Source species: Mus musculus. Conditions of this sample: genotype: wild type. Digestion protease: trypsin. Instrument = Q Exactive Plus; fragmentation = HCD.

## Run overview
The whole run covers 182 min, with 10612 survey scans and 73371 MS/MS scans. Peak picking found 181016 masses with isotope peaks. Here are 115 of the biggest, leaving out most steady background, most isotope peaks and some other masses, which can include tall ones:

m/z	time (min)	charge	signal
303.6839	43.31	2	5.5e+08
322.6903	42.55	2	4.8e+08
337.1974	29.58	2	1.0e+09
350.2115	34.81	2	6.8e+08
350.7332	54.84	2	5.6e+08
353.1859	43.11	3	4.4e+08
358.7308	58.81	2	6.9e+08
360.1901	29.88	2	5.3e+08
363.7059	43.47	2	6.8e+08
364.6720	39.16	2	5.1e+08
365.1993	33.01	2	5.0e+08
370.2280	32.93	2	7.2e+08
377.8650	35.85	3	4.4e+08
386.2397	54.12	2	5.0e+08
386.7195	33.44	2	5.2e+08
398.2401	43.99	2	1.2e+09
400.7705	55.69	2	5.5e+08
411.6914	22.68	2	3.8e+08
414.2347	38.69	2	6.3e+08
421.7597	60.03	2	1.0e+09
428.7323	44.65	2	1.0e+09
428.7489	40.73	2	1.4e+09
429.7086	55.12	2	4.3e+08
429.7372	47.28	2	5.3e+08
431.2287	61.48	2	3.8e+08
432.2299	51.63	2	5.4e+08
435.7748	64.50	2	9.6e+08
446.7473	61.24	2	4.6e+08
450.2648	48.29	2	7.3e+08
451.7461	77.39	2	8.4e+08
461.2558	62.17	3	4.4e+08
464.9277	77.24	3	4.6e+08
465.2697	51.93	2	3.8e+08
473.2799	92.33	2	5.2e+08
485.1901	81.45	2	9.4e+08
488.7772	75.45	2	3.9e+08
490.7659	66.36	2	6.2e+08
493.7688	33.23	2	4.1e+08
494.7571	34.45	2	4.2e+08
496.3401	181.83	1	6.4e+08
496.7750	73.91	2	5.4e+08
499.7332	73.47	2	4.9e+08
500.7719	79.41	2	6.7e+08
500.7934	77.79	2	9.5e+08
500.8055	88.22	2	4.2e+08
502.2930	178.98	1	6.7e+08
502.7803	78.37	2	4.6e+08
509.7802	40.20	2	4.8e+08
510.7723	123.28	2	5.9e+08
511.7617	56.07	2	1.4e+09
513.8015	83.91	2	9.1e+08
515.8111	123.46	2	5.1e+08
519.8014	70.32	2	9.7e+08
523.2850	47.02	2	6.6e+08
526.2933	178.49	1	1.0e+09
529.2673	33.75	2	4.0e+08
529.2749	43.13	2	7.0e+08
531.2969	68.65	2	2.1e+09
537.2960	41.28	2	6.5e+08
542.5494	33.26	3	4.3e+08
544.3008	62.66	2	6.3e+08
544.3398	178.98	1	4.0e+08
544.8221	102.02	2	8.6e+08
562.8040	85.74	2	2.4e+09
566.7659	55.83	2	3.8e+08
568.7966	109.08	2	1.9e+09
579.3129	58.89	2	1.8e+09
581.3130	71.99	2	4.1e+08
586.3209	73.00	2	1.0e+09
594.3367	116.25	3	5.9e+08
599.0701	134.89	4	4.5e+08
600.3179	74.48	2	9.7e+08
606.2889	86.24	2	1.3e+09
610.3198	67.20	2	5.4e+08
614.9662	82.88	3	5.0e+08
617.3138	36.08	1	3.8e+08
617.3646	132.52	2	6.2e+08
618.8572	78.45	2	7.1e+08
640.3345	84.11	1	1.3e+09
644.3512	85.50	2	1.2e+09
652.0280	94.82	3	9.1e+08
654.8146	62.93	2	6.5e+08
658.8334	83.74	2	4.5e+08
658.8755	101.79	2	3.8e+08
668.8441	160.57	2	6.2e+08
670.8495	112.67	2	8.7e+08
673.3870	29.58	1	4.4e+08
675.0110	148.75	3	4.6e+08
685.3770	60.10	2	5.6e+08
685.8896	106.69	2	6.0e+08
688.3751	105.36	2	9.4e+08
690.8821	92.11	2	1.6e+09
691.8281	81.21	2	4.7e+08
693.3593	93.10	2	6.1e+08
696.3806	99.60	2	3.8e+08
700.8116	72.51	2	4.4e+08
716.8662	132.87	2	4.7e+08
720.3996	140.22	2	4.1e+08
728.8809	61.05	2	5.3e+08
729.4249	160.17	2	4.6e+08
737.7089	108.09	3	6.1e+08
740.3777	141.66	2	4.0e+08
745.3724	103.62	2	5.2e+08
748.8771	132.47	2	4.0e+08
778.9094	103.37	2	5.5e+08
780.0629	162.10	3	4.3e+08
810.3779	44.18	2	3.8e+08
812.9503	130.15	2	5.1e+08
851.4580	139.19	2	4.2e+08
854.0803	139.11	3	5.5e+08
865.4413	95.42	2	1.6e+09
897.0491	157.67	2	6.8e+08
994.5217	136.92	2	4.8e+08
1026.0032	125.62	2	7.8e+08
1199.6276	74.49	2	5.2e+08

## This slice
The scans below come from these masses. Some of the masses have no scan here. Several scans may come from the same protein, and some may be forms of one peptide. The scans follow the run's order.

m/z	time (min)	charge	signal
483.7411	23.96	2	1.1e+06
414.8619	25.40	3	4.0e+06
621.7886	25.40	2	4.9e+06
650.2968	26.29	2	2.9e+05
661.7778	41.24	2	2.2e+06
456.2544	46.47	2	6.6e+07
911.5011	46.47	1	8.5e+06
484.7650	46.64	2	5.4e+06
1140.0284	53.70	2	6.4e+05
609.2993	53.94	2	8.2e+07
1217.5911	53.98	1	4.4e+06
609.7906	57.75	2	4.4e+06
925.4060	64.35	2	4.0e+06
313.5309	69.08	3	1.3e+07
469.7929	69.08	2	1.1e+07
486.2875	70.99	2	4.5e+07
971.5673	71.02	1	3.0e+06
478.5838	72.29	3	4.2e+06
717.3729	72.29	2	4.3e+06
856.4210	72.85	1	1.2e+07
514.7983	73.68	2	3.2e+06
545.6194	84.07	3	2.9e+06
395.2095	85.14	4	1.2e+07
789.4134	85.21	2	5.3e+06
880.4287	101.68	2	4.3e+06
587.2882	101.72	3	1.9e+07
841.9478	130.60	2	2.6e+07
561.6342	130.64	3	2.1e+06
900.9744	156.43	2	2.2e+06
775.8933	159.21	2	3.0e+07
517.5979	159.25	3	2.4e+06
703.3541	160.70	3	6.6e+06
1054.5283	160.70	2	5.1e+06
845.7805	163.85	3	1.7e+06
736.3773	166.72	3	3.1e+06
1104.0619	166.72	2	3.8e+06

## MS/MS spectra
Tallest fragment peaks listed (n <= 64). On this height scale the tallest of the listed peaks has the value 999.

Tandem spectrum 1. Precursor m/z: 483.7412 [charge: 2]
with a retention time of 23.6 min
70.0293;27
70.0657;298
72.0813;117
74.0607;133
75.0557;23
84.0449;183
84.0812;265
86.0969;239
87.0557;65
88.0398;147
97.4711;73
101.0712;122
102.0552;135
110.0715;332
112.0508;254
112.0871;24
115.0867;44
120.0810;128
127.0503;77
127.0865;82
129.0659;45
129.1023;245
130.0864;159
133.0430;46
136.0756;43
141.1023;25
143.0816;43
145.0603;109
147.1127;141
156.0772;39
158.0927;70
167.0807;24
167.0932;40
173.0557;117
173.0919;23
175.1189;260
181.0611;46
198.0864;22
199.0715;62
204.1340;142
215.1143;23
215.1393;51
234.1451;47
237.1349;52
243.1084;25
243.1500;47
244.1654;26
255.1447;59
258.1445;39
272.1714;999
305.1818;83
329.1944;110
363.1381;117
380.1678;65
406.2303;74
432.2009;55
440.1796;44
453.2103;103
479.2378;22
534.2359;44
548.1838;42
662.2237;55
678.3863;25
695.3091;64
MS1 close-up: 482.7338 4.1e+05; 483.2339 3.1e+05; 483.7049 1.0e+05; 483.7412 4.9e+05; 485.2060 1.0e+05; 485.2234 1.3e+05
Assigned peaks:
* 175.1189 = y1 +R
* 272.1714 = y2 +P
* 243.1084 = b2 +(cam)-NA
* 380.1678 = b3 +H
* 479.2378 = b4 +V
* 695.3091 = b6 +TD
* 158.0927 = y1-NH3
* 255.1447 = y2-NH3
* 363.1381 = b3-NH3
* 215.1143 = a2
* 453.2103 = internal HVTD
* 70.0657 = Imm-P
* 72.0813 = Imm-V
* 74.0607 = Imm-T
* 87.0557 = Imm-N
* 88.0398 = Imm-D
* 110.0715 = Imm-H
* 112.0871 = Imm-R-NH3
Candidates, best first:
#1 (cam)-NAHVTDPR: very low, 20%
#2 NAH(cam)VTDPR: very low, 20%
Source protein: NADH dehydrogenase [ubiquinone] 1 alpha subcomplex subunit 6 (Ndufa6, Q9CQZ5), if the peptide is right

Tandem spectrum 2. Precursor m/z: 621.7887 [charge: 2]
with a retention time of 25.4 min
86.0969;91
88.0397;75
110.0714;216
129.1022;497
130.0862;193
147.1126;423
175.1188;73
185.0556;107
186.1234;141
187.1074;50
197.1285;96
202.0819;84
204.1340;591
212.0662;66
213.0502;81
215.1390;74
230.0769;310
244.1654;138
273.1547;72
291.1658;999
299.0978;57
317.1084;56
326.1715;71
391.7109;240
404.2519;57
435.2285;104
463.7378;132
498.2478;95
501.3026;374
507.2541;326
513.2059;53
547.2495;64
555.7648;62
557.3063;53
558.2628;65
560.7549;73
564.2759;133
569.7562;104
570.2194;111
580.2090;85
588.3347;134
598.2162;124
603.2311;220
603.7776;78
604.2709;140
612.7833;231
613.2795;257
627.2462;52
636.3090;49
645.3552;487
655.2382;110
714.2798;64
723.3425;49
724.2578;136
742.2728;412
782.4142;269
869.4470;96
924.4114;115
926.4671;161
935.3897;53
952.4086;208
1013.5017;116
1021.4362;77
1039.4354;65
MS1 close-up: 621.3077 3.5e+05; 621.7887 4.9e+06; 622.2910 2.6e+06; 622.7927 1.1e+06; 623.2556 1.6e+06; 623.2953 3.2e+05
Assigned peaks:
* 147.1126 = y1 +K
* 204.1340 = y2 +G
* 291.1658 = y3 +S
* 404.2519 = y4 +I
* 501.3026 = y5 +P
* 588.3347 = y6 +S
* 645.3552 = y7 +G
* 782.4142 = y8 +H
* 391.7109 = y8^2
* 869.4470 = y9 +S
* 435.2285 = y9^2
* 926.4671 = y10 +G
* 463.7378 = y10^2
* 1013.5017 = y11 +S
* 507.2541 = y11^2
* 564.2759 = y12^2 +N
* 230.0769 = b2 +DN
* 317.1084 = b3 +S
* 598.2162 = b6 +GSH
* 655.2382 = b7 +G
* 742.2728 = b8 +S
* 952.4086 = b10 +PI
* 1039.4354 = b11 +S
* 129.1022 = y1-H2O
* 130.0862 = y1-NH3
* 186.1234 = y2-H2O
* 187.1074 = y2-NH3
* 273.1547 = y3-H2O
* 498.2478 = y11-H2O^2
* 555.7648 = y12-NH3^2
* 212.0662 = b2-H2O
* 213.0502 = b2-NH3
* 299.0978 = b3-H2O
* 580.2090 = b6-H2O
* 724.2578 = b8-H2O
* 935.3897 = b10-NH3
* 1021.4362 = b11-H2O
* 88.0397 = a1
* 202.0819 = a2
* 627.2462 = a7
* 714.2798 = a8
* 924.4114 = a10
* 612.7833 = p-H2O^2
* 613.2795 = p-NH3^2
* 86.0969 = Imm-L/I
* 110.0714 = Imm-H
Candidates, best first:
#1 DNSGSHGSPISGK: high, 99%
Source protein: Phytanoyl-CoA hydroxylase-interacting protein-like (Phyhipl, Q8BGT8)

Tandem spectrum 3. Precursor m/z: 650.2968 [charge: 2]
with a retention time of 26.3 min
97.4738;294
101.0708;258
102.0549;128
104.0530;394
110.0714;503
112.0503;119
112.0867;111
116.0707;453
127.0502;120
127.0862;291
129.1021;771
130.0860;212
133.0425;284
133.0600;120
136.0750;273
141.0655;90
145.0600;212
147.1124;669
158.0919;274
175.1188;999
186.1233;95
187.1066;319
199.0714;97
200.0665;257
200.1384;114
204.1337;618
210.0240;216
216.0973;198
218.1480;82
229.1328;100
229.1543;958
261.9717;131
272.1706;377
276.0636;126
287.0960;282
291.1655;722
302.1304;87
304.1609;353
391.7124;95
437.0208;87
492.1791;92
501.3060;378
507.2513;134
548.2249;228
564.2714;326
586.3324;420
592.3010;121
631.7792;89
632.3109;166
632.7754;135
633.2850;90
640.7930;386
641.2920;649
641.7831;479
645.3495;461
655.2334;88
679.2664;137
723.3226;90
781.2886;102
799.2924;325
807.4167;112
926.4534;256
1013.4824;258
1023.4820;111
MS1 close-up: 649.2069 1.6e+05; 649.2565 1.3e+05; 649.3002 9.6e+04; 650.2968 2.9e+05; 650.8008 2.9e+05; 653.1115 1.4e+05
Against scan 2, the neutral mass is about 57.02 Da heavier. The peaks in common include scan 2's y3, y5, y7, y8^2, y10, y11, y11^2 and y12^2. Shifted by that mass: scan 2's b2 to 287.0960, b6 to 655.2334, b8 to 799.2924.
Assigned peaks:
* 147.1124 = y1 +K
* 204.1337 = y2 +G
* 291.1655 = y3 +S
* 501.3060 = y5 +PI
* 645.3495 = y7 +GS
* 391.7124 = y8^2 +H
* 926.4534 = y10 +GS
* 1013.4824 = y11 +S
* 507.2513 = y11^2
* 564.2714 = y12^2 +N
* 287.0960 = b2 +(cam)-DN
* 655.2334 = b6
* 799.2924 = b8 +GS
* 129.1021 = y1-H2O
* 130.0860 = y1-NH3
* 186.1233 = y2-H2O
* 187.1066 = y2-NH3
* 781.2886 = b8-H2O
* 145.0600 = a1
* 641.2920 = p-H2O^2
* 641.7831 = p-NH3^2
* 110.0714 = Imm-H
Candidates, best first:
#1 (cam)-DNSGSHGSPISGK: medium, 80%
#2 D(cam)NSGSHGSPISGK: very low, 10%
Source protein: Phytanoyl-CoA hydroxylase-interacting protein-like (Phyhipl, Q8BGT8)

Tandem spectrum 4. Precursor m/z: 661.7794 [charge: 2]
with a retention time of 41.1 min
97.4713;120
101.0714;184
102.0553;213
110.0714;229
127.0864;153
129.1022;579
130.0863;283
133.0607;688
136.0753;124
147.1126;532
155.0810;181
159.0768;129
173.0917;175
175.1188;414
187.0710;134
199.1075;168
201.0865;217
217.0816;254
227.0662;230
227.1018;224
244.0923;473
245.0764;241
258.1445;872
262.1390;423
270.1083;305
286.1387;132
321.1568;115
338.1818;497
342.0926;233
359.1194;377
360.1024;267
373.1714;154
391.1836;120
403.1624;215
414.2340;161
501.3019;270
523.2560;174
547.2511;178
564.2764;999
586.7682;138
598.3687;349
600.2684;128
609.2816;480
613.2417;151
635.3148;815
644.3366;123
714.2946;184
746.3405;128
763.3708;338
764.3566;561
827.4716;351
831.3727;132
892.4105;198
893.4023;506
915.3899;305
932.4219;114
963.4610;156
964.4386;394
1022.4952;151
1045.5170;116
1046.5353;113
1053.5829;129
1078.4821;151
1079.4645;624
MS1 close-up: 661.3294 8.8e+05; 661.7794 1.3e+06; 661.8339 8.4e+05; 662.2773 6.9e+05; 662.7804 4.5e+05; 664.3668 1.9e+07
Assigned peaks:
* 175.1188 = y1 +R
* 338.1818 = y2 +Y
* 564.2764 = y4 +PE
* 635.3148 = y5 +A
* 764.3566 = y6 +Q(deam)
* 893.4023 = y7 +E
* 964.4386 = y8 +A
* 1079.4645 = y9 +D
* 244.0923 = b2 +DQ
* 359.1194 = b3 +D
* 321.1568 = y2-NH3
* 547.2511 = y4-NH3
* 746.3405 = y6-H2O
* 227.0662 = b2-NH3
* 342.0926 = b3-NH3
* 101.0714 = Imm-Q
* 102.0553 = Imm-E
* 136.0753 = Imm-Y
Candidates, best first:
#1 DQDAEQ(deam)APEYR: high, 98%
Source protein: Myelin-oligodendrocyte glycoprotein (Mog, Q61885)

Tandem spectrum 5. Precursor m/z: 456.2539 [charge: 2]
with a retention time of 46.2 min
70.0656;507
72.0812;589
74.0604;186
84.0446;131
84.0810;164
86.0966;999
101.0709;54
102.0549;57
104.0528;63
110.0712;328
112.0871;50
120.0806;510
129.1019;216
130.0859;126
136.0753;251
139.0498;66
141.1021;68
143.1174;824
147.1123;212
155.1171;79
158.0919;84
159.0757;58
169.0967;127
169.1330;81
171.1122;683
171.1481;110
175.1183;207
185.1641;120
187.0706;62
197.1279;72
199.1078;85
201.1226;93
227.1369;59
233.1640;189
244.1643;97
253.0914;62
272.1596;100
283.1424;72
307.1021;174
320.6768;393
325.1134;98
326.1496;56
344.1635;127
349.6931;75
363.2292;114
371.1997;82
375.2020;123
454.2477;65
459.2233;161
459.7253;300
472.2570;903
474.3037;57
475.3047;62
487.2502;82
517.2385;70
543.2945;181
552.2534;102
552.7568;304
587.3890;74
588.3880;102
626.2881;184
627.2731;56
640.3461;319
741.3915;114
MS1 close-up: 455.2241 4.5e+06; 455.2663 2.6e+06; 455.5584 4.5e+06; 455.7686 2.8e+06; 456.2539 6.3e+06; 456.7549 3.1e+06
Assigned peaks:
* 147.1123 = y1 +K
* 375.2020 = y3 +PM
* 472.2570 = y4 +P
* 543.2945 = y5 +A
* 640.3461 = y6 +P
* 320.6768 = y6^2
* 741.3915 = y7 +T
* 371.1997 = y7^2
* 171.1122 = b2 +AV
* 272.1596 = b3 +T
* 129.1019 = y1-H2O
* 130.0859 = y1-NH3
* 454.2477 = y4-H2O
* 143.1174 = a2
* 244.1643 = a3
* 141.1021 = internal PA-CO
* 169.0967 = internal PA
* 199.1078 = internal TP
* 201.1226 = internal VT
* 326.1496 = internal PPM
* 70.0656 = Imm-P
* 72.0812 = Imm-V
* 74.0604 = Imm-T
* 84.0810 = Imm-K-NH3
* 104.0528 = Imm-M
Candidates, best first:
#1 AVTPAPPMK: high, 99%
Source protein: NADH dehydrogenase [ubiquinone] 1 alpha subcomplex subunit 7 (Ndufa7, Q9Z1P6)

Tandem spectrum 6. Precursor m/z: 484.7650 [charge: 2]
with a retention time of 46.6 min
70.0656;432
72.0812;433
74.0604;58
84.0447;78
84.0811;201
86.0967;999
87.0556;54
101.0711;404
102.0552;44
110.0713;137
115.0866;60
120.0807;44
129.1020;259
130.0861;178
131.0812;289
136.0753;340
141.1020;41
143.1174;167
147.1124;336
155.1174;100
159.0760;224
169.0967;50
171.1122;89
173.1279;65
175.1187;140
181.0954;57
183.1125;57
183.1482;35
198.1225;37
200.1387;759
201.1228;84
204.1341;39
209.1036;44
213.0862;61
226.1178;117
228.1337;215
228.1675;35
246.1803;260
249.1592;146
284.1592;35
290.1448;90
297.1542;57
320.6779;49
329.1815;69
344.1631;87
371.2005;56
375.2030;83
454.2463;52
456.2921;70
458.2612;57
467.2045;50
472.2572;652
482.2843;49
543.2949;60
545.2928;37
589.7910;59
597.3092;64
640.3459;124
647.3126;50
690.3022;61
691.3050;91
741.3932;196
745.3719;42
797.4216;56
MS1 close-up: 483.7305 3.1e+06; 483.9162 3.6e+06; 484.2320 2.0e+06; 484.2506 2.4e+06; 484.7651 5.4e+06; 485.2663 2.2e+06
Relative to scan 5, this peptide measures about 57.02 Da heavier. The peaks in common include scan 5's y1, y3, y4, y5, y6, y6^2, y7 and y7^2. Moved by the same mass: that scan's b2 to 228.1337, b3 to 329.1815.
Assigned peaks:
* 147.1124 = y1 +K
* 375.2030 = y3 +PM
* 472.2572 = y4 +P
* 543.2949 = y5 +A
* 640.3459 = y6 +P
* 320.6779 = y6^2
* 741.3932 = y7 +T
* 371.2005 = y7^2
* 228.1337 = b2 +(cam)-AV
* 329.1815 = b3 +T
* 129.1020 = y1-H2O
* 130.0861 = y1-NH3
* 454.2463 = y4-H2O
* 101.0711 = a1
* 200.1387 = a2
* 141.1020 = internal PA-CO
* 169.0967 = internal PA
* 173.1279 = internal VT-CO
* 183.1125 = internal VT-H2O
* 201.1228 = internal VT
* 70.0656 = Imm-P
* 72.0812 = Imm-V
* 74.0604 = Imm-T
* 84.0811 = Imm-K-NH3
Candidates, best first:
#1 (cam)-AVTPAPPMK: medium, 65%
Source protein: NADH dehydrogenase [ubiquinone] 1 alpha subcomplex subunit 7 (Ndufa7, Q9Z1P6), if the peptide is right

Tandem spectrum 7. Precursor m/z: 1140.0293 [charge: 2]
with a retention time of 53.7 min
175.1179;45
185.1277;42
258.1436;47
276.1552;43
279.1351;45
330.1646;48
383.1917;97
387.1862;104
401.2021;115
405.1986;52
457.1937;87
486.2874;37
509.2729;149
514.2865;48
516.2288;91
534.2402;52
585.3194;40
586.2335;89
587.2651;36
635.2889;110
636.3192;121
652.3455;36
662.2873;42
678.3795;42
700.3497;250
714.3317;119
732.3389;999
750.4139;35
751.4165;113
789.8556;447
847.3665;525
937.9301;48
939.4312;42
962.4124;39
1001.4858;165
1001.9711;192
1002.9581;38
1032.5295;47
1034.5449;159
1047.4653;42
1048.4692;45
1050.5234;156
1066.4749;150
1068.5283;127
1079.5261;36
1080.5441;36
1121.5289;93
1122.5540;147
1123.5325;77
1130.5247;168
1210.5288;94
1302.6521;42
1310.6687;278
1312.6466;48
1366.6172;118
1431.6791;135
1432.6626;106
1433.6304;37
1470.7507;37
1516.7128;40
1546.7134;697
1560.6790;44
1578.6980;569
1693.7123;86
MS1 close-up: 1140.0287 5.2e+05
Assigned peaks:
* 276.1552 = y2 +EK
* 405.1986 = y3 +E
* 534.2402 = y4 +E
* 635.2889 = y5 +T
* 732.3389 = y6 +P
* 847.3665 = y7 +D
* 1210.5288 = y10 +PHE
* 1366.6172 = y11 +R
* 1578.6980 = y13 +PD
* 789.8556 = y13^2
* 1693.7123 = y14 +D
* 939.4312 = y16^2 +LA
* 1047.4653 = y18^2 +SE
* 185.1277 = b2 +LA
* 401.2021 = b4 +SE
* 514.2865 = b5 +L
* 585.3194 = b6 +A
* 700.3497 = b7 +D
* 1068.5283 = b10 +PDR
* 1302.6521 = b12 +PH
* 1431.6791 = b13 +E
* 1546.7134 = b14 +D
* 1066.4749 = b19^2
* 258.1436 = y2-H2O
* 387.1862 = y3-H2O
* 516.2288 = y4-H2O
* 714.3317 = y6-H2O
* 1560.6790 = y13-H2O
* 383.1917 = b4-H2O
* 1050.5234 = b10-H2O
* 1130.5247 = p-H2O^2
* 330.1646 = internal SEL
* 457.1937 = internal PTEE
* 586.2335 = internal PTEEE
Candidates, best first:
#1 LASELADPDRPHEDPTEEEK with an M+1 precursor: high, 99%
Source protein: Sodium-dependent phosphate transporter 2 (Slc20a2, Q80UP8)

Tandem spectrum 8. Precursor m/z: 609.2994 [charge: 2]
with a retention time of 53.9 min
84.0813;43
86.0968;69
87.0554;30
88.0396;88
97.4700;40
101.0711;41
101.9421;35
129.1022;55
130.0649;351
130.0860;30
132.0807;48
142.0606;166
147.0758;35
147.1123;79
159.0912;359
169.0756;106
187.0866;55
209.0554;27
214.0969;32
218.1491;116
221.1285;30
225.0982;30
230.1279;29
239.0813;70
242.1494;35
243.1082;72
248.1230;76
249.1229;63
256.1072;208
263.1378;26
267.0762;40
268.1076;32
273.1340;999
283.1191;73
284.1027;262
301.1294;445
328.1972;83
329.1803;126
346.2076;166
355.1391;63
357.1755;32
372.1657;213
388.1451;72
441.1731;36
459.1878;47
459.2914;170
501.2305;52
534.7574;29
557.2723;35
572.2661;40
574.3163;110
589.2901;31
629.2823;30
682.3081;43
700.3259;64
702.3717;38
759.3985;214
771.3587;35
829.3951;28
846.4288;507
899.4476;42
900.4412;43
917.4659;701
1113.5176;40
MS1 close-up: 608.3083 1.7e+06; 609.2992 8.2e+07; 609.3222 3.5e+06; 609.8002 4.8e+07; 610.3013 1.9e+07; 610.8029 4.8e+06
Assigned peaks:
* 147.1123 = y1 +K
* 218.1491 = y2 +A
* 346.2076 = y3 +Q
* 459.2914 = y4 +L
* 574.3163 = y5 +D
* 702.3717 = y6 +Q
* 759.3985 = y7 +G
* 846.4288 = y8 +S
* 917.4659 = y9 +A
* 301.1294 = b2 +NW
* 372.1657 = b3 +A
* 129.1022 = y1-H2O
* 130.0860 = y1-NH3
* 328.1972 = y3-H2O
* 329.1803 = y3-NH3
* 829.3951 = y8-NH3
* 899.4476 = y9-H2O
* 900.4412 = y9-NH3
* 283.1191 = b2-H2O
* 284.1027 = b2-NH3
* 355.1391 = b3-NH3
* 87.0554 = a1
* 273.1340 = a2
* 242.1494 = internal LQ
* 357.1755 = internal QDL
* 388.1451 = internal SGQD
* 84.0813 = Imm-K-NH3
* 86.0968 = Imm-L/I
* 88.0396 = Imm-D
* 101.0711 = Imm-Q
* 159.0912 = Imm-W
Candidates, best first:
#1 NWASGQDLQAK: high, 99%
Source protein: NADH dehydrogenase [ubiquinone] 1 alpha subcomplex subunit 7 (Ndufa7, Q9Z1P6)

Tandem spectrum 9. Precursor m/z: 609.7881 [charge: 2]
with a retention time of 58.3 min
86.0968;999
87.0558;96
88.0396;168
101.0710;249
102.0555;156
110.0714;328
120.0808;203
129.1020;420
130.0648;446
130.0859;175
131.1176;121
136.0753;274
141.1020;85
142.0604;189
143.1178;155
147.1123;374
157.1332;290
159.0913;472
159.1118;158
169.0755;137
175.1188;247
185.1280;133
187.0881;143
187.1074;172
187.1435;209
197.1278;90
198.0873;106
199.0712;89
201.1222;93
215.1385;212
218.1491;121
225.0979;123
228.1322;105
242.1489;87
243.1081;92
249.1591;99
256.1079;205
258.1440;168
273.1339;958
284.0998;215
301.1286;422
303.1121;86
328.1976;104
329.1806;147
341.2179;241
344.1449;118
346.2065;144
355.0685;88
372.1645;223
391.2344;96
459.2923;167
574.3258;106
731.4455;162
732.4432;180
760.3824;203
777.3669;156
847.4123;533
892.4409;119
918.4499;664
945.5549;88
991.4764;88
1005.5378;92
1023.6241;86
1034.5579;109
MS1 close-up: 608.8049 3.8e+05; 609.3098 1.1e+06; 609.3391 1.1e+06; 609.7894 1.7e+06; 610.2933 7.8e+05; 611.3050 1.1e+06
Relative to scan 8, this peptide measures about 0.98 Da heavier. Shared peaks include scan 8's b2, b3, y1, y2, y3 and y4. Moved by the same mass: that scan's y7 to 760.3824, y8 to 847.4123, y9 to 918.4499.
Assigned peaks:
* 147.1123 = y1 +K
* 218.1491 = y2 +A
* 346.2065 = y3 +Q
* 459.2923 = y4 +L
* 760.3824 = y7 +GQ(deam)D
* 847.4123 = y8 +S
* 918.4499 = y9 +A
* 301.1286 = b2 +NW
* 372.1645 = b3 +A
* 129.1020 = y1-H2O
* 130.0859 = y1-NH3
* 201.1222 = y2-NH3
* 328.1976 = y3-H2O
* 329.1806 = y3-NH3
* 284.0998 = b2-NH3
* 87.0558 = a1
* 273.1339 = a2
* 242.1489 = internal LQ
* 86.0968 = Imm-L/I
* 88.0396 = Imm-D
* 101.0710 = Imm-Q
* 159.0913 = Imm-W
Candidates, best first:
#1 NWASGQ(deam)DLQAK: fairly high, 95%
Source protein: NADH dehydrogenase [ubiquinone] 1 alpha subcomplex subunit 7 (Ndufa7, Q9Z1P6)

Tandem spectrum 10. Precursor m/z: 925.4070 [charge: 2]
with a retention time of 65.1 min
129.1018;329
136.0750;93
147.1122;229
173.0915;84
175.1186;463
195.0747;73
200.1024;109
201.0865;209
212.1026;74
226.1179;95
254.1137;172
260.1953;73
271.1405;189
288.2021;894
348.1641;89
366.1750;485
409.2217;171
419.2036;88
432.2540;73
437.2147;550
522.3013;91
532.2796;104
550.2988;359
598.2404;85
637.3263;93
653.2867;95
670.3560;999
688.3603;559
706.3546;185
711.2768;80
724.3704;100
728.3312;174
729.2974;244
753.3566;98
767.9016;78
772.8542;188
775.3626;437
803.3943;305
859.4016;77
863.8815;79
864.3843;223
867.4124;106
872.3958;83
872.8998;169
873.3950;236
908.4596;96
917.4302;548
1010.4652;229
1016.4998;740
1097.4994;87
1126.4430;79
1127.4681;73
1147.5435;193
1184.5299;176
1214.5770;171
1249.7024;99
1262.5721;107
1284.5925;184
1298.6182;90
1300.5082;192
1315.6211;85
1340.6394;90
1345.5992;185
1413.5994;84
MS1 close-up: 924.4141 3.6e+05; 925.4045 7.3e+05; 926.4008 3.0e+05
Assigned peaks:
* 147.1122 = y1 +K
* 260.1953 = y2 +I
* 775.3626 = y6
* 1126.4430 = y9 +PSS(ph)
* 1300.5082 = y11 +SS
* 1413.5994 = y12 +L
* 366.1750 = b3 +LDH
* 437.2147 = b4 +A
* 550.2988 = b5 +L
* 637.3263 = b6 +S
* 724.3704 = b7 +S
* 908.4596 = b9 +PS
* 129.1018 = y1-H2O
* 598.2404 = y10-H2O^2
* 1315.6211 = y12-H3PO4
* 348.1641 = b3-H2O
* 419.2036 = b4-H2O
* 532.2796 = b5-H2O
* 706.3546 = b7-H2O
* 803.3943 = b8-H2O
* 522.3013 = a5
Candidates, best first:
#1 LDHALSSPSS(ph)PC(cam)EEIK: medium, 80%
#2 LDHALSSPS(ph)SPC(cam)EEIK: very low, 15%
Source protein: Phytanoyl-CoA hydroxylase-interacting protein-like (Phyhipl, Q8BGT8)

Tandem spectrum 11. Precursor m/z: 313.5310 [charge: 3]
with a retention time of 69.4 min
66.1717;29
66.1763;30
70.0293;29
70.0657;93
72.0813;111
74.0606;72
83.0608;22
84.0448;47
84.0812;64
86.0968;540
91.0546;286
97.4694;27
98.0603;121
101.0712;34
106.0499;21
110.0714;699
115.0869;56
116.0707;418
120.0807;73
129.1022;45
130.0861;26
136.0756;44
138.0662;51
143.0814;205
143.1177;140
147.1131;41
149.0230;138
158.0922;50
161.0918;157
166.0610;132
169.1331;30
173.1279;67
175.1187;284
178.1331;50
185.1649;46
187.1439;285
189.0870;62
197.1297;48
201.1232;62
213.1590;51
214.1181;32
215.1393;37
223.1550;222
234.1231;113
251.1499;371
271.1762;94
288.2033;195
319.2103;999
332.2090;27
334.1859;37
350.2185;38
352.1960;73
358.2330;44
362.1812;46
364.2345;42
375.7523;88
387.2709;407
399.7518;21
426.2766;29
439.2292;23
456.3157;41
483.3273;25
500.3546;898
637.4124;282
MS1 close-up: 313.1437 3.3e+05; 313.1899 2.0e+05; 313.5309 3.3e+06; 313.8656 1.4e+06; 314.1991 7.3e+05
Assigned peaks:
* 175.1187 = y1 +R
* 288.2033 = y2 +L
* 637.4124 = y5 +IVH
* 319.2103 = y5^2
* 375.7523 = y6^2 +L
* 426.2766 = y7^2 +T
* 189.0870 = b2 +ST
* 158.0922 = y1-NH3
* 271.1762 = y2-NH3
* 161.0918 = a2
* 185.1649 = internal IV-CO
* 187.1439 = internal TL-CO
* 197.1297 = internal TL-H2O
* 213.1590 = internal IV
* 215.1393 = internal TL
* 223.1550 = internal HL-CO
* 251.1499 = internal HL
* 350.2185 = internal IVH
* 72.0813 = Imm-V
* 74.0606 = Imm-T
* 86.0968 = Imm-L/I
* 110.0714 = Imm-H
Candidates, best first:
#1 STLIVHLR: fairly high, 90%
#2 STLIHVLR: very low, 5%
Source protein: Zinc finger protein 334 (Zfp334, A2A4U6)

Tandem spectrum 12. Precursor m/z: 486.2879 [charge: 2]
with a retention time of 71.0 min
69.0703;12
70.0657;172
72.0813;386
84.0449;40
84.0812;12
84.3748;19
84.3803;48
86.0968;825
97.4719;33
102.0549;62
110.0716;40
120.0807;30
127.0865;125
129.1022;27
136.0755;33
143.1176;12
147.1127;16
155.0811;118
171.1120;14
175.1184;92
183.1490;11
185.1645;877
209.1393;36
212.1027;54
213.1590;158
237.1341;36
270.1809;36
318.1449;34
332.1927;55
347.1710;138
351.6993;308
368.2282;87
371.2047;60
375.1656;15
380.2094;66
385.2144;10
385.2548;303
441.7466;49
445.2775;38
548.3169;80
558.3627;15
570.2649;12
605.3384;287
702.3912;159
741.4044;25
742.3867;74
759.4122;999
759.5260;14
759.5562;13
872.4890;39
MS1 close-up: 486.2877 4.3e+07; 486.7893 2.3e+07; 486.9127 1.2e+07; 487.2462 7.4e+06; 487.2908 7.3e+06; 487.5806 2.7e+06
Assigned peaks:
* 175.1184 = y1 +R
* 385.2548 = y3 +PI
* 548.3169 = y4 +Y
* 605.3384 = y5 +G
* 702.3912 = y6 +P
* 351.6993 = y6^2
* 759.4122 = y7 +G
* 380.2094 = y7^2
* 872.4890 = y8 +I
* 213.1590 = b2 +VI
* 270.1809 = b3 +G
* 368.2282 = y3-NH3
* 742.3867 = y7-NH3
* 185.1645 = a2
* 127.0865 = internal GP-CO
* 143.1176 = internal IG-CO
* 155.0811 = internal GP
* 171.1120 = internal IG
* 212.1027 = internal GPG
* 318.1449 = internal PGY
* 375.1656 = internal GPGY
* 70.0657 = Imm-P
* 72.0813 = Imm-V
* 86.0968 = Imm-L/I
* 136.0755 = Imm-Y
Candidates, best first:
#1 VIGPGYPIR: high, 99%
Source protein: Myelin-oligodendrocyte glycoprotein (Mog, Q61885)

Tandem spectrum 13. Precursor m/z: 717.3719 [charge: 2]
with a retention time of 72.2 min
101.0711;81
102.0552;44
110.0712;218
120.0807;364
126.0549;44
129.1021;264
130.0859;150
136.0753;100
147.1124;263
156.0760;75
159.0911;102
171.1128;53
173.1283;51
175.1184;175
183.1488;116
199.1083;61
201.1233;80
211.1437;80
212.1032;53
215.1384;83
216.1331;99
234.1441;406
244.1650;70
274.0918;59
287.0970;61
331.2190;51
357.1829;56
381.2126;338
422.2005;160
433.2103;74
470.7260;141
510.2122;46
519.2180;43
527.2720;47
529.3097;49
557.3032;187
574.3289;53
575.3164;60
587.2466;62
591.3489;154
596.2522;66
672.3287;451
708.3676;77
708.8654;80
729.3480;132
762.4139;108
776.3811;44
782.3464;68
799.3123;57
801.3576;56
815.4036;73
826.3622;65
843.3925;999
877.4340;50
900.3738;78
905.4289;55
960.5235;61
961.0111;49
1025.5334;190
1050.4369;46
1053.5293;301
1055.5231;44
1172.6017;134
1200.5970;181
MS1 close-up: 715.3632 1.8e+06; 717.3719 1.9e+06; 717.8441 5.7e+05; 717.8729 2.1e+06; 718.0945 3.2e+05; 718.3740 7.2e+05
Assigned peaks:
* 147.1124 = y1 +K
* 234.1441 = y2 +S
* 381.2126 = y3 +F
* 591.3489 = y5 +PL
* 762.4139 = y7 +GN
* 877.4340 = y8 +N(deam)
* 357.1829 = b3 +RAE
* 557.3032 = b5 +SL
* 672.3287 = b6 +N(deam)
* 729.3480 = b7 +G
* 843.3925 = b8 +N
* 422.2005 = b8^2
* 470.7260 = b9^2 +P
* 1053.5293 = b10 +L
* 527.2720 = b10^2
* 1200.5970 = b11 +F
* 129.1021 = y1-H2O
* 130.0859 = y1-NH3
* 216.1331 = y2-H2O
* 826.3622 = b8-NH3
* 529.3097 = a5
* 815.4036 = a8
* 1025.5334 = a10
* 1172.6017 = a11
* 708.3676 = p-H2O^2
* 173.1283 = internal SL-CO
* 183.1488 = internal PL-CO
* 201.1233 = internal SL
* 211.1437 = internal PL
* 212.1032 = internal NP
* 287.0970 = internal N(deam)GN
* 102.0552 = Imm-E
* 120.0807 = Imm-F
* 708.8654 = p-H2O^2 isotope
Candidates, best first:
#1 RAESLN(deam)GNPLFSK: high, 99%
Source protein: Ferrochelatase, mitochondrial (Fech, P22315)

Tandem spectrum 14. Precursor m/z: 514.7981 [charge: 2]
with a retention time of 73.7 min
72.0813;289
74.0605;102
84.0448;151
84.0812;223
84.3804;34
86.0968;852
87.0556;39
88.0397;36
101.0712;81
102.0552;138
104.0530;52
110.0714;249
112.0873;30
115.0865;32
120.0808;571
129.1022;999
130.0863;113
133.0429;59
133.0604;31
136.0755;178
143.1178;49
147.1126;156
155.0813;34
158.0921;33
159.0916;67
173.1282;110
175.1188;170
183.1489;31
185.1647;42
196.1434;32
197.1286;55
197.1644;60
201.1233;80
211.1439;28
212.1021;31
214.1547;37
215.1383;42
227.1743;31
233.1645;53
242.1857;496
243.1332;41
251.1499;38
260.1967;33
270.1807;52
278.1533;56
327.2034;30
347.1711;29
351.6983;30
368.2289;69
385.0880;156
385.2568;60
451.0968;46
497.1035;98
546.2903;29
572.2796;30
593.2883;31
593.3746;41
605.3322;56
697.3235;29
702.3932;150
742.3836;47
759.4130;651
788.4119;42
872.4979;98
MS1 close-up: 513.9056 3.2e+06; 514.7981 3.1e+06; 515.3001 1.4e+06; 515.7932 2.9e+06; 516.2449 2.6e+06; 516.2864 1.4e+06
Relative to scan 12, the neutral mass is about 57.02 Da heavier. Recurring here: that scan's y1, y3, y6, y6^2, y7 and y8. Shifted by that mass: that scan's b2 to 270.1807, b3 to 327.2034.
Assigned peaks:
* 175.1188 = y1 +R
* 385.2568 = y3 +PI
* 702.3932 = y6 +PGY
* 351.6983 = y6^2
* 759.4130 = y7 +G
* 872.4979 = y8 +I
* 270.1807 = b2 +(cam)-VI
* 327.2034 = b3 +G
* 158.0921 = y1-NH3
* 368.2289 = y3-NH3
* 742.3836 = y7-NH3
* 129.1022 = a1
* 242.1857 = a2
* 155.0813 = internal GP
* 183.1489 = internal PI-CO
* 211.1439 = internal PI
* 212.1021 = internal GPG
* 72.0813 = Imm-V
* 86.0968 = Imm-L/I
* 112.0873 = Imm-R-NH3
* 136.0755 = Imm-Y
Candidates, best first:
#1 (cam)-VIGPGYPIR: fairly high, 85%
Source protein: Myelin-oligodendrocyte glycoprotein (Mog, Q61885)

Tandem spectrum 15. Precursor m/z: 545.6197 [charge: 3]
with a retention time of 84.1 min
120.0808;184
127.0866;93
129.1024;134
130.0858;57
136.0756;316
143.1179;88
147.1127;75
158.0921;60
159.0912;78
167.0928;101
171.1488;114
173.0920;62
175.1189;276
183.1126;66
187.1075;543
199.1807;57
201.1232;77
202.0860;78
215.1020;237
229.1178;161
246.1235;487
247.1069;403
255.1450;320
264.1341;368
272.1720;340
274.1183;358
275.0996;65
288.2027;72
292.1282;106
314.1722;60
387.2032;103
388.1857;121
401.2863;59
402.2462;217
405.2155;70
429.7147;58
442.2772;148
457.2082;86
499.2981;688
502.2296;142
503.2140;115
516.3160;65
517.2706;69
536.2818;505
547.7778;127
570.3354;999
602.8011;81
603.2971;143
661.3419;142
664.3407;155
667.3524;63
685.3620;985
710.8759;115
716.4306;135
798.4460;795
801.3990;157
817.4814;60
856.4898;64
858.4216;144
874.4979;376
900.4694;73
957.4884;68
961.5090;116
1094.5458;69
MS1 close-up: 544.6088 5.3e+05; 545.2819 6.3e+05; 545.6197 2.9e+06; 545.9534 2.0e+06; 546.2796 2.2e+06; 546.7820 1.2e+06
Assigned peaks:
* 175.1189 = y1 +R
* 402.2462 = y4 +GLG
* 517.2706 = y5 +D
* 664.3407 = y6 +F
* 858.4216 = y7 +H(cam)
* 429.7147 = y7^2
* 957.4884 = y8 +V
* 1094.5458 = y9 +H
* 547.7778 = y9^2
* 661.3419 = y11^2 +VQ
* 710.8759 = y12^2 +V
* 215.1020 = b2 +DV
* 314.1722 = b3 +V
* 158.0921 = y1-NH3
* 602.8011 = y10-H2O^2
* 603.2971 = y10-NH3^2
* 187.1075 = a2
* 120.0808 = Imm-F
Candidates, best first:
#1 DVVVQHVH(cam)FDGLGR: medium, 80%
#2 DVVVQH(cam)VHFDGLGR: very low, 10%
Source protein: Sorting and assembly machinery component 50 homolog (Samm50, Q8BGH2)

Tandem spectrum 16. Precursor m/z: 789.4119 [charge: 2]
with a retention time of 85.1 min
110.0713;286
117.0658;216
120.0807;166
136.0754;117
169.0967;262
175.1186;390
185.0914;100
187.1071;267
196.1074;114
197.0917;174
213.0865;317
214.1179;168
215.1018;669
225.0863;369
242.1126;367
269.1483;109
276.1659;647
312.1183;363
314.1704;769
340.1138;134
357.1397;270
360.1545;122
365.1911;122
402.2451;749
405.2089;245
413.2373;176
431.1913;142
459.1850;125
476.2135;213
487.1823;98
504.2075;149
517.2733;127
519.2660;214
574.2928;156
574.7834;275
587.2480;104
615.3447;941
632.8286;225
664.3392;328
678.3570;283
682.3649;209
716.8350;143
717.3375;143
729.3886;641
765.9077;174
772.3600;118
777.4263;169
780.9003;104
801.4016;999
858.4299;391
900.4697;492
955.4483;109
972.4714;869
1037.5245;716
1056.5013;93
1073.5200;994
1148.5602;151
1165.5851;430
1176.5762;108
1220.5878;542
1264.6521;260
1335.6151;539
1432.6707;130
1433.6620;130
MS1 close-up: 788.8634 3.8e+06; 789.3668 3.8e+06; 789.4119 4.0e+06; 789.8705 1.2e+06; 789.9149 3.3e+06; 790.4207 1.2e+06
Assigned peaks:
* 175.1186 = y1 +R
* 402.2451 = y4 +GLG
* 517.2733 = y5 +D
* 664.3392 = y6 +F
* 801.4016 = y7 +H
* 900.4697 = y8 +V
* 1037.5245 = y9 +H
* 519.2660 = y9^2
* 1165.5851 = y10 +Q
* 1264.6521 = y11 +V
* 632.8286 = y11^2
* 682.3649 = y12^2 +V
* 215.1018 = b2 +DV
* 314.1704 = b3 +V
* 413.2373 = b4 +V
* 678.3570 = b6 +QH
* 777.4263 = b7 +V
* 1176.5762 = b10 +HFD
* 1148.5602 = y10-NH3
* 574.2928 = y10-H2O^2
* 574.7834 = y10-NH3^2
* 197.0917 = b2-H2O
* 187.1071 = a2
* 780.9003 = p-NH3^2
* 365.1911 = internal VQH
* 110.0713 = Imm-H
* 120.0807 = Imm-F
Candidates, best first:
#1 DVVVQHVHFDGLGR: high, 99%
Source protein: Sorting and assembly machinery component 50 homolog (Samm50, Q8BGH2)

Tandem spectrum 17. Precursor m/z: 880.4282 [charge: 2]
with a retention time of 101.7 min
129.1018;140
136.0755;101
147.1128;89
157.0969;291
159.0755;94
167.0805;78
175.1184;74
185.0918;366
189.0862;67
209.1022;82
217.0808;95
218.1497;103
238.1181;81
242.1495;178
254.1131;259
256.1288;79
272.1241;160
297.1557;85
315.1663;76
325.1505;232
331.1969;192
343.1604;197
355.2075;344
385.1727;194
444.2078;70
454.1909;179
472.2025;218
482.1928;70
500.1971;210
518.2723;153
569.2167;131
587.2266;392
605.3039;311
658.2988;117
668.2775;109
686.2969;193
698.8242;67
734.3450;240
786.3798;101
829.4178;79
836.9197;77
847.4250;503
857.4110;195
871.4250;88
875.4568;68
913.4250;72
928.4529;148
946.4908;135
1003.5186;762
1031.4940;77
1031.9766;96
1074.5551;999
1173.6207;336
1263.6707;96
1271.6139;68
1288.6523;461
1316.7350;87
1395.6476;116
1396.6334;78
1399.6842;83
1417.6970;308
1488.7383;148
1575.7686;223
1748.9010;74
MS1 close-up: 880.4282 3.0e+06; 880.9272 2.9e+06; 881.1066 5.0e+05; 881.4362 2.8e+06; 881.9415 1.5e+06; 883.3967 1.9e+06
Assigned peaks:
* 147.1128 = y1 +K
* 218.1497 = y2 +A
* 355.2075 = y3 +H
* 518.2723 = y4 +Y
* 605.3039 = y5 +S
* 734.3450 = y6 +E
* 847.4250 = y7 +L
* 946.4908 = y8 +V
* 1003.5186 = y9 +G
* 1074.5551 = y10 +A
* 1173.6207 = y11 +V
* 1288.6523 = y12 +D
* 1417.6970 = y13 +E
* 1488.7383 = y14 +A
* 1575.7686 = y15 +S
* 836.9197 = y16^2 +P
* 185.0918 = b2 +SP
* 272.1241 = b3 +S
* 343.1604 = b4 +A
* 472.2025 = b5 +E
* 587.2266 = b6 +D
* 686.2969 = b7 +V
* 913.4250 = b10 +AGV
* 129.1018 = y1-H2O
* 829.4178 = y7-H2O
* 1271.6139 = y12-NH3
* 1399.6842 = y13-H2O
* 167.0805 = b2-H2O
* 254.1131 = b3-H2O
* 325.1505 = b4-H2O
* 454.1909 = b5-H2O
* 569.2167 = b6-H2O
* 157.0969 = a2
* 315.1663 = a4
* 444.2078 = a5
* 658.2988 = a7
* 871.4250 = p-H2O^2
* 159.0755 = internal SA
* 189.0862 = internal ES-CO
* 209.1022 = internal HA
* 217.0808 = internal ES
* 238.1181 = internal PSA-H2O
* 256.1288 = internal PSA
* 385.1727 = internal PSAE
* 500.1971 = internal PSAED
* 136.0755 = Imm-Y
Candidates, best first:
#1 SPSAEDVAGVLESYHAK: high, 99%
Source protein: 3-hydroxyisobutyryl-CoA hydrolase, mitochondrial (Hibch, Q8QZS1)

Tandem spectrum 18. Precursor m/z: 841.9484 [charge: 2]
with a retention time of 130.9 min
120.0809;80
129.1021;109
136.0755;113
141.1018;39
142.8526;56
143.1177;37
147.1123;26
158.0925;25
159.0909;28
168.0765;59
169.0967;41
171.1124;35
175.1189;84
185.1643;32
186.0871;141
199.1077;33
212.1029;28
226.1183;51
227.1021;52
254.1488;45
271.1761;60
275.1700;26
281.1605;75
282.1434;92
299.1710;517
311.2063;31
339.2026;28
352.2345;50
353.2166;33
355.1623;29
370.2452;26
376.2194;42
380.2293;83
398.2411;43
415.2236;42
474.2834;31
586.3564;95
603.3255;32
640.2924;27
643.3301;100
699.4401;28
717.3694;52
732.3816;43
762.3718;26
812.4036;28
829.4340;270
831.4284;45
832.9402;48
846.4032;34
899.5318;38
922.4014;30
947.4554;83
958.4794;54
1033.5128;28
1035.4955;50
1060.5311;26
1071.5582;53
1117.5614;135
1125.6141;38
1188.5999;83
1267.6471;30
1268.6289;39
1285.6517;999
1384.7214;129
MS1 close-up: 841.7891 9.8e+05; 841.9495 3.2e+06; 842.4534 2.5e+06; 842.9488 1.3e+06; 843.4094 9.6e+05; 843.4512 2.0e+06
Assigned peaks:
* 175.1189 = y1 +R
* 474.2834 = y3 +LW
* 603.3255 = y4 +E
* 717.3694 = y5 +N
* 846.4032 = y6 +E
* 947.4554 = y7 +T
* 1117.5614 = y9 +GL
* 1188.5999 = y10 +A
* 1285.6517 = y11 +P
* 643.3301 = y11^2
* 1384.7214 = y12 +V
* 186.0871 = b2 +QG
* 299.1710 = b3 +I
* 398.2411 = b4 +V
* 1267.6471 = y11-H2O
* 1268.6289 = y11-NH3
* 168.0765 = b2-H2O
* 281.1605 = b3-H2O
* 282.1434 = b3-NH3
* 380.2293 = b4-H2O
* 158.0925 = a2
* 271.1761 = a3
* 370.2452 = a4
* 832.9402 = p-H2O^2
* 141.1018 = internal PA-CO
* 143.1177 = internal GI-CO
* 169.0967 = internal PA
* 171.1124 = internal GI
* 226.1183 = internal PAG
* 339.2026 = internal PAGL
* 159.0909 = Imm-W
Candidates, best first:
#1 QGIVPAGLTENELWR: high, 99%
Source protein: Sideroflexin-1 (Sfxn1, Q99JR1)

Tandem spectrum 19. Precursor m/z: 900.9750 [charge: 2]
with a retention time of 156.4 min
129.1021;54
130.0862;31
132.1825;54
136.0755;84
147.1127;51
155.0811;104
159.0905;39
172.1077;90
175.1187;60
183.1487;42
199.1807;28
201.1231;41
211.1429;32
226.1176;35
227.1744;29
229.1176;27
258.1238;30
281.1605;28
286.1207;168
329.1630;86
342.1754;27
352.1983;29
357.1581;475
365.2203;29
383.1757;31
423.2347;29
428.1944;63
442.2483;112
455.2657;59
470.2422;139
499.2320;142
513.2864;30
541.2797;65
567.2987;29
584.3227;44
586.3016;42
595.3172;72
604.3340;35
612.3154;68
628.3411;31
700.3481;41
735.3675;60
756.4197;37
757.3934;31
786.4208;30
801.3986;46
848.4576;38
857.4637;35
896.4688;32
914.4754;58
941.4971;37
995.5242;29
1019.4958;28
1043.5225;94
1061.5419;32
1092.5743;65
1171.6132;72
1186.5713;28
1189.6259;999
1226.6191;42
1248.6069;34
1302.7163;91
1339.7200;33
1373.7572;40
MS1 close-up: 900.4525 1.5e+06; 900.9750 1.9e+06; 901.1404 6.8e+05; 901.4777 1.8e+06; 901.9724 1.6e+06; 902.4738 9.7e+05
Assigned peaks:
* 147.1127 = y1 +K
* 604.3340 = y5
* 735.3675 = y6 +M
* 848.4576 = y7 +I
* 995.5242 = y8 +F
* 1092.5743 = y9 +P
* 1189.6259 = y10 +P
* 595.3172 = y10^2
* 1302.7163 = y11 +I
* 1373.7572 = y12 +A
* 428.1944 = b5
* 499.2320 = b6 +A
* 612.3154 = b7 +I
* 129.1021 = y1-H2O
* 130.0862 = y1-NH3
* 1171.6132 = y10-H2O
* 584.3227 = a7
* 155.0811 = internal PG
* 183.1487 = internal IP-CO
* 211.1429 = internal IP
* 226.1176 = internal APG
* 286.1207 = internal PGM
* 357.1581 = internal APGM
* 455.2657 = internal IPPF
* 470.2422 = internal PGMAI
* 567.2987 = internal PGMAIP
* 586.3016 = internal PPFIM
* 700.3481 = internal PPFIMN
Candidates, best first:
#1 AAPGMAIPPFIMNTLEK: high, 99%
Source protein: Sideroflexin-1 (Sfxn1, Q99JR1)

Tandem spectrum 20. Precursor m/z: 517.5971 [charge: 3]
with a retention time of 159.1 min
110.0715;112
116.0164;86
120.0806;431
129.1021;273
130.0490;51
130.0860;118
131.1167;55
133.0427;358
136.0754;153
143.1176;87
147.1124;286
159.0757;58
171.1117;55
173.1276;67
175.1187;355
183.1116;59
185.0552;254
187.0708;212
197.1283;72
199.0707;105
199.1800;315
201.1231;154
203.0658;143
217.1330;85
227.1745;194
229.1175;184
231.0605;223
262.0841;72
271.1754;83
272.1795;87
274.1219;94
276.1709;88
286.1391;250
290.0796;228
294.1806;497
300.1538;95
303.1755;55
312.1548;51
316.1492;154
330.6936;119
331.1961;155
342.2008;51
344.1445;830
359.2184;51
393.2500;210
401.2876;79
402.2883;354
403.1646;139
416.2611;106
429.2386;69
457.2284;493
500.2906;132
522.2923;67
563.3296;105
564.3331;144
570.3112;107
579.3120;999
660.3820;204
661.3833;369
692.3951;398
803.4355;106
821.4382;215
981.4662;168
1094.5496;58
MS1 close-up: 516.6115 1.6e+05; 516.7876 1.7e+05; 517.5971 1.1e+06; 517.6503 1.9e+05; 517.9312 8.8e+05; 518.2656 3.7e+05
Assigned peaks:
* 147.1124 = y1 +K
* 294.1806 = y2 +F
* 393.2500 = y3 +V
* 197.1283 = y3^2
* 522.2923 = y4 +E
* 579.3120 = y5 +G
* 692.3951 = y6 +I
* 821.4382 = y7 +E
* 981.4662 = y8 +C(cam)
* 1094.5496 = y9 +I
* 231.0605 = b2 +DD
* 344.1445 = b3 +I
* 457.2284 = b4 +I
* 570.3112 = b5 +I
* 129.1021 = y1-H2O
* 130.0860 = y1-NH3
* 276.1709 = y2-H2O
* 803.4355 = y7-H2O
* 203.0658 = a2
* 316.1492 = a3
* 143.1176 = internal IG-CO
* 159.0757 = internal GE-CO
* 171.1117 = internal IG
* 187.0708 = internal GE
* 199.1800 = internal II-CO
* 201.1231 = internal DI-CO
* 227.1745 = internal II
* 229.1175 = internal DI
* 262.0841 = internal C(cam)E-CO
* 274.1219 = internal IC(cam)
* 286.1391 = internal GEV
* 290.0796 = internal C(cam)E
* 300.1538 = internal EIG
* 342.2008 = internal DII
* 403.1646 = internal IC(cam)E
* 500.2906 = internal IIIC(cam)
* 120.0806 = Imm-F
* 133.0427 = Imm-C(cam)
Candidates, best first:
#1 DDIIIC(cam)EIGEVFK: high, 99%
Source protein: Sorting and assembly machinery component 50 homolog (Samm50, Q8BGH2)

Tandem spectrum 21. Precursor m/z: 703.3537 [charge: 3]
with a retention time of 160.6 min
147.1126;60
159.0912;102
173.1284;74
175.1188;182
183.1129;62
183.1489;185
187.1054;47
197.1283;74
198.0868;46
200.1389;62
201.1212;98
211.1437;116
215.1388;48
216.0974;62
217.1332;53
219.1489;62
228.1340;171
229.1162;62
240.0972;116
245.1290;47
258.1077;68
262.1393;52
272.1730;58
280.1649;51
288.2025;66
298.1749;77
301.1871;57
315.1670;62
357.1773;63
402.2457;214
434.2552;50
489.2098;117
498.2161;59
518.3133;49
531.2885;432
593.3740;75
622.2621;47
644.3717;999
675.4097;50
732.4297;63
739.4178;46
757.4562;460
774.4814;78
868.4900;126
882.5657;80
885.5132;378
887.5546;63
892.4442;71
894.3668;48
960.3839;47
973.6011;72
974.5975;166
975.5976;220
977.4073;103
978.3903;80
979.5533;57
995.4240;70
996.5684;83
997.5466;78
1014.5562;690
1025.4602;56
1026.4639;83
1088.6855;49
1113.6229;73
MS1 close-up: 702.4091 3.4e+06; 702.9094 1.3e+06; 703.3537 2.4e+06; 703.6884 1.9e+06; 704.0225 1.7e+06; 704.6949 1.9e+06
Assigned peaks:
* 175.1188 = y1 +R
* 288.2025 = y2 +L
* 402.2457 = y3 +N
* 531.2885 = y4 +E
* 644.3717 = y5 +I
* 757.4562 = y6 +I
* 885.5132 = y7 +Q
* 1014.5562 = y8 +E
* 1113.6229 = y9 +V
* 228.1340 = b2 +IN
* 315.1670 = b3 +S
* 622.2621 = b5 +C(cam)F
* 995.4240 = b9
* 868.4900 = y7-NH3
* 434.2552 = y7-H2O^2
* 977.4073 = b9-H2O
* 978.3903 = b9-NH3
* 200.1389 = a2
* 173.1284 = internal TV-CO
* 183.1129 = internal TV-H2O
* 198.0868 = internal NT-H2O
* 201.1212 = internal TV
* 216.0974 = internal NT
* 229.1162 = internal VE
* 240.0972 = internal EQ-H2O
* 258.1077 = internal EQ
* 357.1773 = internal VEQ
Candidates, best first:
#1 INSC(cam)FSANTVEQIIENLR: high, 99%
Source protein: 3-hydroxyisobutyryl-CoA hydrolase, mitochondrial (Hibch, Q8QZS1)

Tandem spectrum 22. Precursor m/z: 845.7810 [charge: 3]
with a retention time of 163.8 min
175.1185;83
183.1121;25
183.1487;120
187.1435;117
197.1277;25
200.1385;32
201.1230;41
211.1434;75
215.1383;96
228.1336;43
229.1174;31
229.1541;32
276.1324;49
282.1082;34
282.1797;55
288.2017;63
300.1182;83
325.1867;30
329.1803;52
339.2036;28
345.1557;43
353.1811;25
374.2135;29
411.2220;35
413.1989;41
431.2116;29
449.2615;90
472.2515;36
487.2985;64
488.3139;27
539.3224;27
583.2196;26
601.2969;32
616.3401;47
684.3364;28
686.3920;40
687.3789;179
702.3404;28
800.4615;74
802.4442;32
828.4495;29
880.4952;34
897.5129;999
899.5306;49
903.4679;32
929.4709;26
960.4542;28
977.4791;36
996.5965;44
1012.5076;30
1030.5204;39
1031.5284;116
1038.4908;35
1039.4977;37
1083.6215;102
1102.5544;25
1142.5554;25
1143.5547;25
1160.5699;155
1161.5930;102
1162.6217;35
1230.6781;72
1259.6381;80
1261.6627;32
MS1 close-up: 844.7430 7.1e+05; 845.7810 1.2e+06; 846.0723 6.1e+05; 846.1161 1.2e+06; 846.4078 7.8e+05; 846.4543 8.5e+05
Assigned peaks:
* 175.1185 = y1 +R
* 374.2135 = y3 +AQ
* 487.2985 = y4 +L
* 616.3401 = y5 +E
* 687.3789 = y6 +A
* 800.4615 = y7 +L
* 897.5129 = y8 +P
* 449.2615 = y8^2
* 1083.6215 = y10 +SV
* 1230.6781 = y11 +F
* 215.1383 = b2 +TL
* 329.1803 = b3 +N
* 539.3224 = b5 +PI
* 686.3920 = b6 +F
* 929.4709 = b8 +NE
* 1030.5204 = b9 +T
* 880.4952 = y8-NH3
* 197.1277 = b2-H2O
* 1012.5076 = b9-H2O
* 1160.5699 = b10-NH3
* 187.1435 = a2
* 183.1487 = internal PI-CO
* 200.1385 = internal LN-CO
* 211.1434 = internal PI
* 228.1336 = internal LN
* 276.1324 = internal FQ
* 282.1797 = internal PLA
* 325.1867 = internal LNP
* 411.2220 = internal PLAE
* 472.2515 = internal NPIF
* 601.2969 = internal PIFNE
* 702.3404 = internal PIFNET
Candidates, best first:
#1 TLNPIFNETFQFSVPLAELAQR: high, 99%
Source protein: Synaptotagmin-3 (Syt3, O35681)

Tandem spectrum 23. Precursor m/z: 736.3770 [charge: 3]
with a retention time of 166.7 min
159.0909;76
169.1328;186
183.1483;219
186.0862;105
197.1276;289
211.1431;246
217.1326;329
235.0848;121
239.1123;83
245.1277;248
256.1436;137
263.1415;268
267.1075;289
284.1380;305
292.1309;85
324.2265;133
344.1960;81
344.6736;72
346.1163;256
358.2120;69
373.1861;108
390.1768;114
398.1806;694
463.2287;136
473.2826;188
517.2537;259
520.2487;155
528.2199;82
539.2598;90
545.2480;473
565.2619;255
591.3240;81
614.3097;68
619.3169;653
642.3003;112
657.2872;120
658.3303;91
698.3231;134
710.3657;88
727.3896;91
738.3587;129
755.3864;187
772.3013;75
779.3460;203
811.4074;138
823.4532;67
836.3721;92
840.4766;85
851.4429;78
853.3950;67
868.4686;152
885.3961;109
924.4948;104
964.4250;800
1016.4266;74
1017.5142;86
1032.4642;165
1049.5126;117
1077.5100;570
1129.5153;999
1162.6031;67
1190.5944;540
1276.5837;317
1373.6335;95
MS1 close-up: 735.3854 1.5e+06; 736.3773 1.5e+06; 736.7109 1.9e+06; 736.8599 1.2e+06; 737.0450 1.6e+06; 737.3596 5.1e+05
Assigned peaks:
* 263.1415 = y2 +LM
* 1017.5142 = y8
* 267.1075 = b2 +HE
* 463.2287 = b4 +PV
* 520.2487 = b5 +G
* 619.3169 = b6 +V
* 779.3460 = b7 +C(cam)
* 390.1768 = b7^2
* 836.3721 = b8 +G
* 964.4250 = b9 +Q
* 1077.5100 = b10 +I
* 539.2598 = b10^2
* 1190.5944 = b11 +I
* 358.2120 = y3-H2O
* 239.1123 = a2
* 591.3240 = a6
* 1049.5126 = a10
* 1162.6031 = a11
* 324.2265 = internal IIP
* 346.1163 = internal C(cam)GQ
* 398.1806 = internal PWN
* 545.2480 = internal PWNF
* 642.3003 = internal PWNFP
* 755.3864 = internal PWNFPL
* 159.0909 = Imm-W
Candidates, best first:
#1 HEPVGVC(cam)GQIIPWNFPLLM: high, 99%
Source protein: Aldehyde dehydrogenase, mitochondrial (Aldh2, P47738)

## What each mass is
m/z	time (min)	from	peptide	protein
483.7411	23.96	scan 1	(cam)-NAHVTDPR (only a guess)	Ndufa6, if the peptide is right
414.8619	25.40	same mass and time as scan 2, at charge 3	DNSGSHGSPISGK	Phyhipl
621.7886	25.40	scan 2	DNSGSHGSPISGK	Phyhipl
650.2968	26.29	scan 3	(cam)-DNSGSHGSPISGK (site uncertain)	Phyhipl
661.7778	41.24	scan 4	DQDAEQ(deam)APEYR	Mog
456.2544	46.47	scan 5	AVTPAPPMK	Ndufa7
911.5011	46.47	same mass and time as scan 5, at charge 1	AVTPAPPMK	Ndufa7
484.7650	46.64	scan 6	(cam)-AVTPAPPMK (uncertain)	Ndufa7, if the peptide is right
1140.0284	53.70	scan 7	LASELADPDRPHEDPTEEEK with an M+1 precursor	Slc20a2
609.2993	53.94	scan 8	NWASGQDLQAK	Ndufa7
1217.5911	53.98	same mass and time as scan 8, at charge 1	NWASGQDLQAK	Ndufa7
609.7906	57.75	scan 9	NWASGQ(deam)DLQAK	Ndufa7
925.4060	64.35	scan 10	LDHALSSPSS(ph)PC(cam)EEIK (site uncertain)	Phyhipl
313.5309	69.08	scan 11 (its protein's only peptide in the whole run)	STLIVHLR	Zfp334 (rests on one peptide)
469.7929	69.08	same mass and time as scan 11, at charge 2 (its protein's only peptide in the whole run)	STLIVHLR	Zfp334 (rests on one peptide)
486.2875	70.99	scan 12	VIGPGYPIR	Mog
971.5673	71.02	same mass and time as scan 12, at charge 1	VIGPGYPIR	Mog
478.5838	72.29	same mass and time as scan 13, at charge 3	RAESLN(deam)GNPLFSK	Fech
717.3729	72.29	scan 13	RAESLN(deam)GNPLFSK	Fech
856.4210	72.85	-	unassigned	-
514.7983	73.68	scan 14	(cam)-VIGPGYPIR	Mog
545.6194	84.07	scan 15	DVVVQHVH(cam)FDGLGR (site uncertain)	Samm50
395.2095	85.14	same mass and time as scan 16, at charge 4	DVVVQHVHFDGLGR	Samm50
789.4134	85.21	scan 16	DVVVQHVHFDGLGR	Samm50
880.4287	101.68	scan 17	SPSAEDVAGVLESYHAK	Hibch
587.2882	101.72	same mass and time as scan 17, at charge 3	SPSAEDVAGVLESYHAK	Hibch
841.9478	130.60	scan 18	QGIVPAGLTENELWR	Sfxn1
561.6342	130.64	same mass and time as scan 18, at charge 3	QGIVPAGLTENELWR	Sfxn1
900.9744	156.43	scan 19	AAPGMAIPPFIMNTLEK	Sfxn1
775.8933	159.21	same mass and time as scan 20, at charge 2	DDIIIC(cam)EIGEVFK	Samm50
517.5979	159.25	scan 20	DDIIIC(cam)EIGEVFK	Samm50
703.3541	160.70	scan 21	INSC(cam)FSANTVEQIIENLR	Hibch
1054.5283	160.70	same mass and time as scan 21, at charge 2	INSC(cam)FSANTVEQIIENLR	Hibch
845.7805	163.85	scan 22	TLNPIFNETFQFSVPLAELAQR	Syt3
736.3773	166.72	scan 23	HEPVGVC(cam)GQIIPWNFPLLM	Aldh2
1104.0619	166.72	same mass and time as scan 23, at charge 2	HEPVGVC(cam)GQIIPWNFPLLM	Aldh2

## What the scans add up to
- Scans 2, 3 and 10: 2 peptides of Phytanoyl-CoA hydroxylase-interacting protein-like (Phyhipl, Q8BGT8). These scans cover residues 6-21 and 211-223 of its 375 residues.
- Scans 4, 12 and 14: 2 peptides of Myelin-oligodendrocyte glycoprotein (Mog, Q61885). These scans cover residues 33-41 and 84-94 of its 246 residues.
- Scans 5, 8 and 9: 2 peptides of NADH dehydrogenase [ubiquinone] 1 alpha subcomplex subunit 7 (Ndufa7, Q9Z1P6). These scans cover residues 13-23 and 94-102 of its 113 residues. Scan 6 may belong here too.
- Scans 15, 16 and 20: 2 peptides of Sorting and assembly machinery component 50 homolog (Samm50, Q8BGH2). These scans cover residues 44-57 and 60-72 of its 469 residues.
- Scans 17 and 21: 2 peptides of 3-hydroxyisobutyryl-CoA hydrolase, mitochondrial (Hibch, Q8QZS1). These scans cover residues 233-249 and 267-284 of its 385 residues.
- Scans 18 and 19: 2 peptides of Sideroflexin-1 (Sfxn1, Q99JR1). These scans cover residues 56-70 and 237-253 of its 322 residues.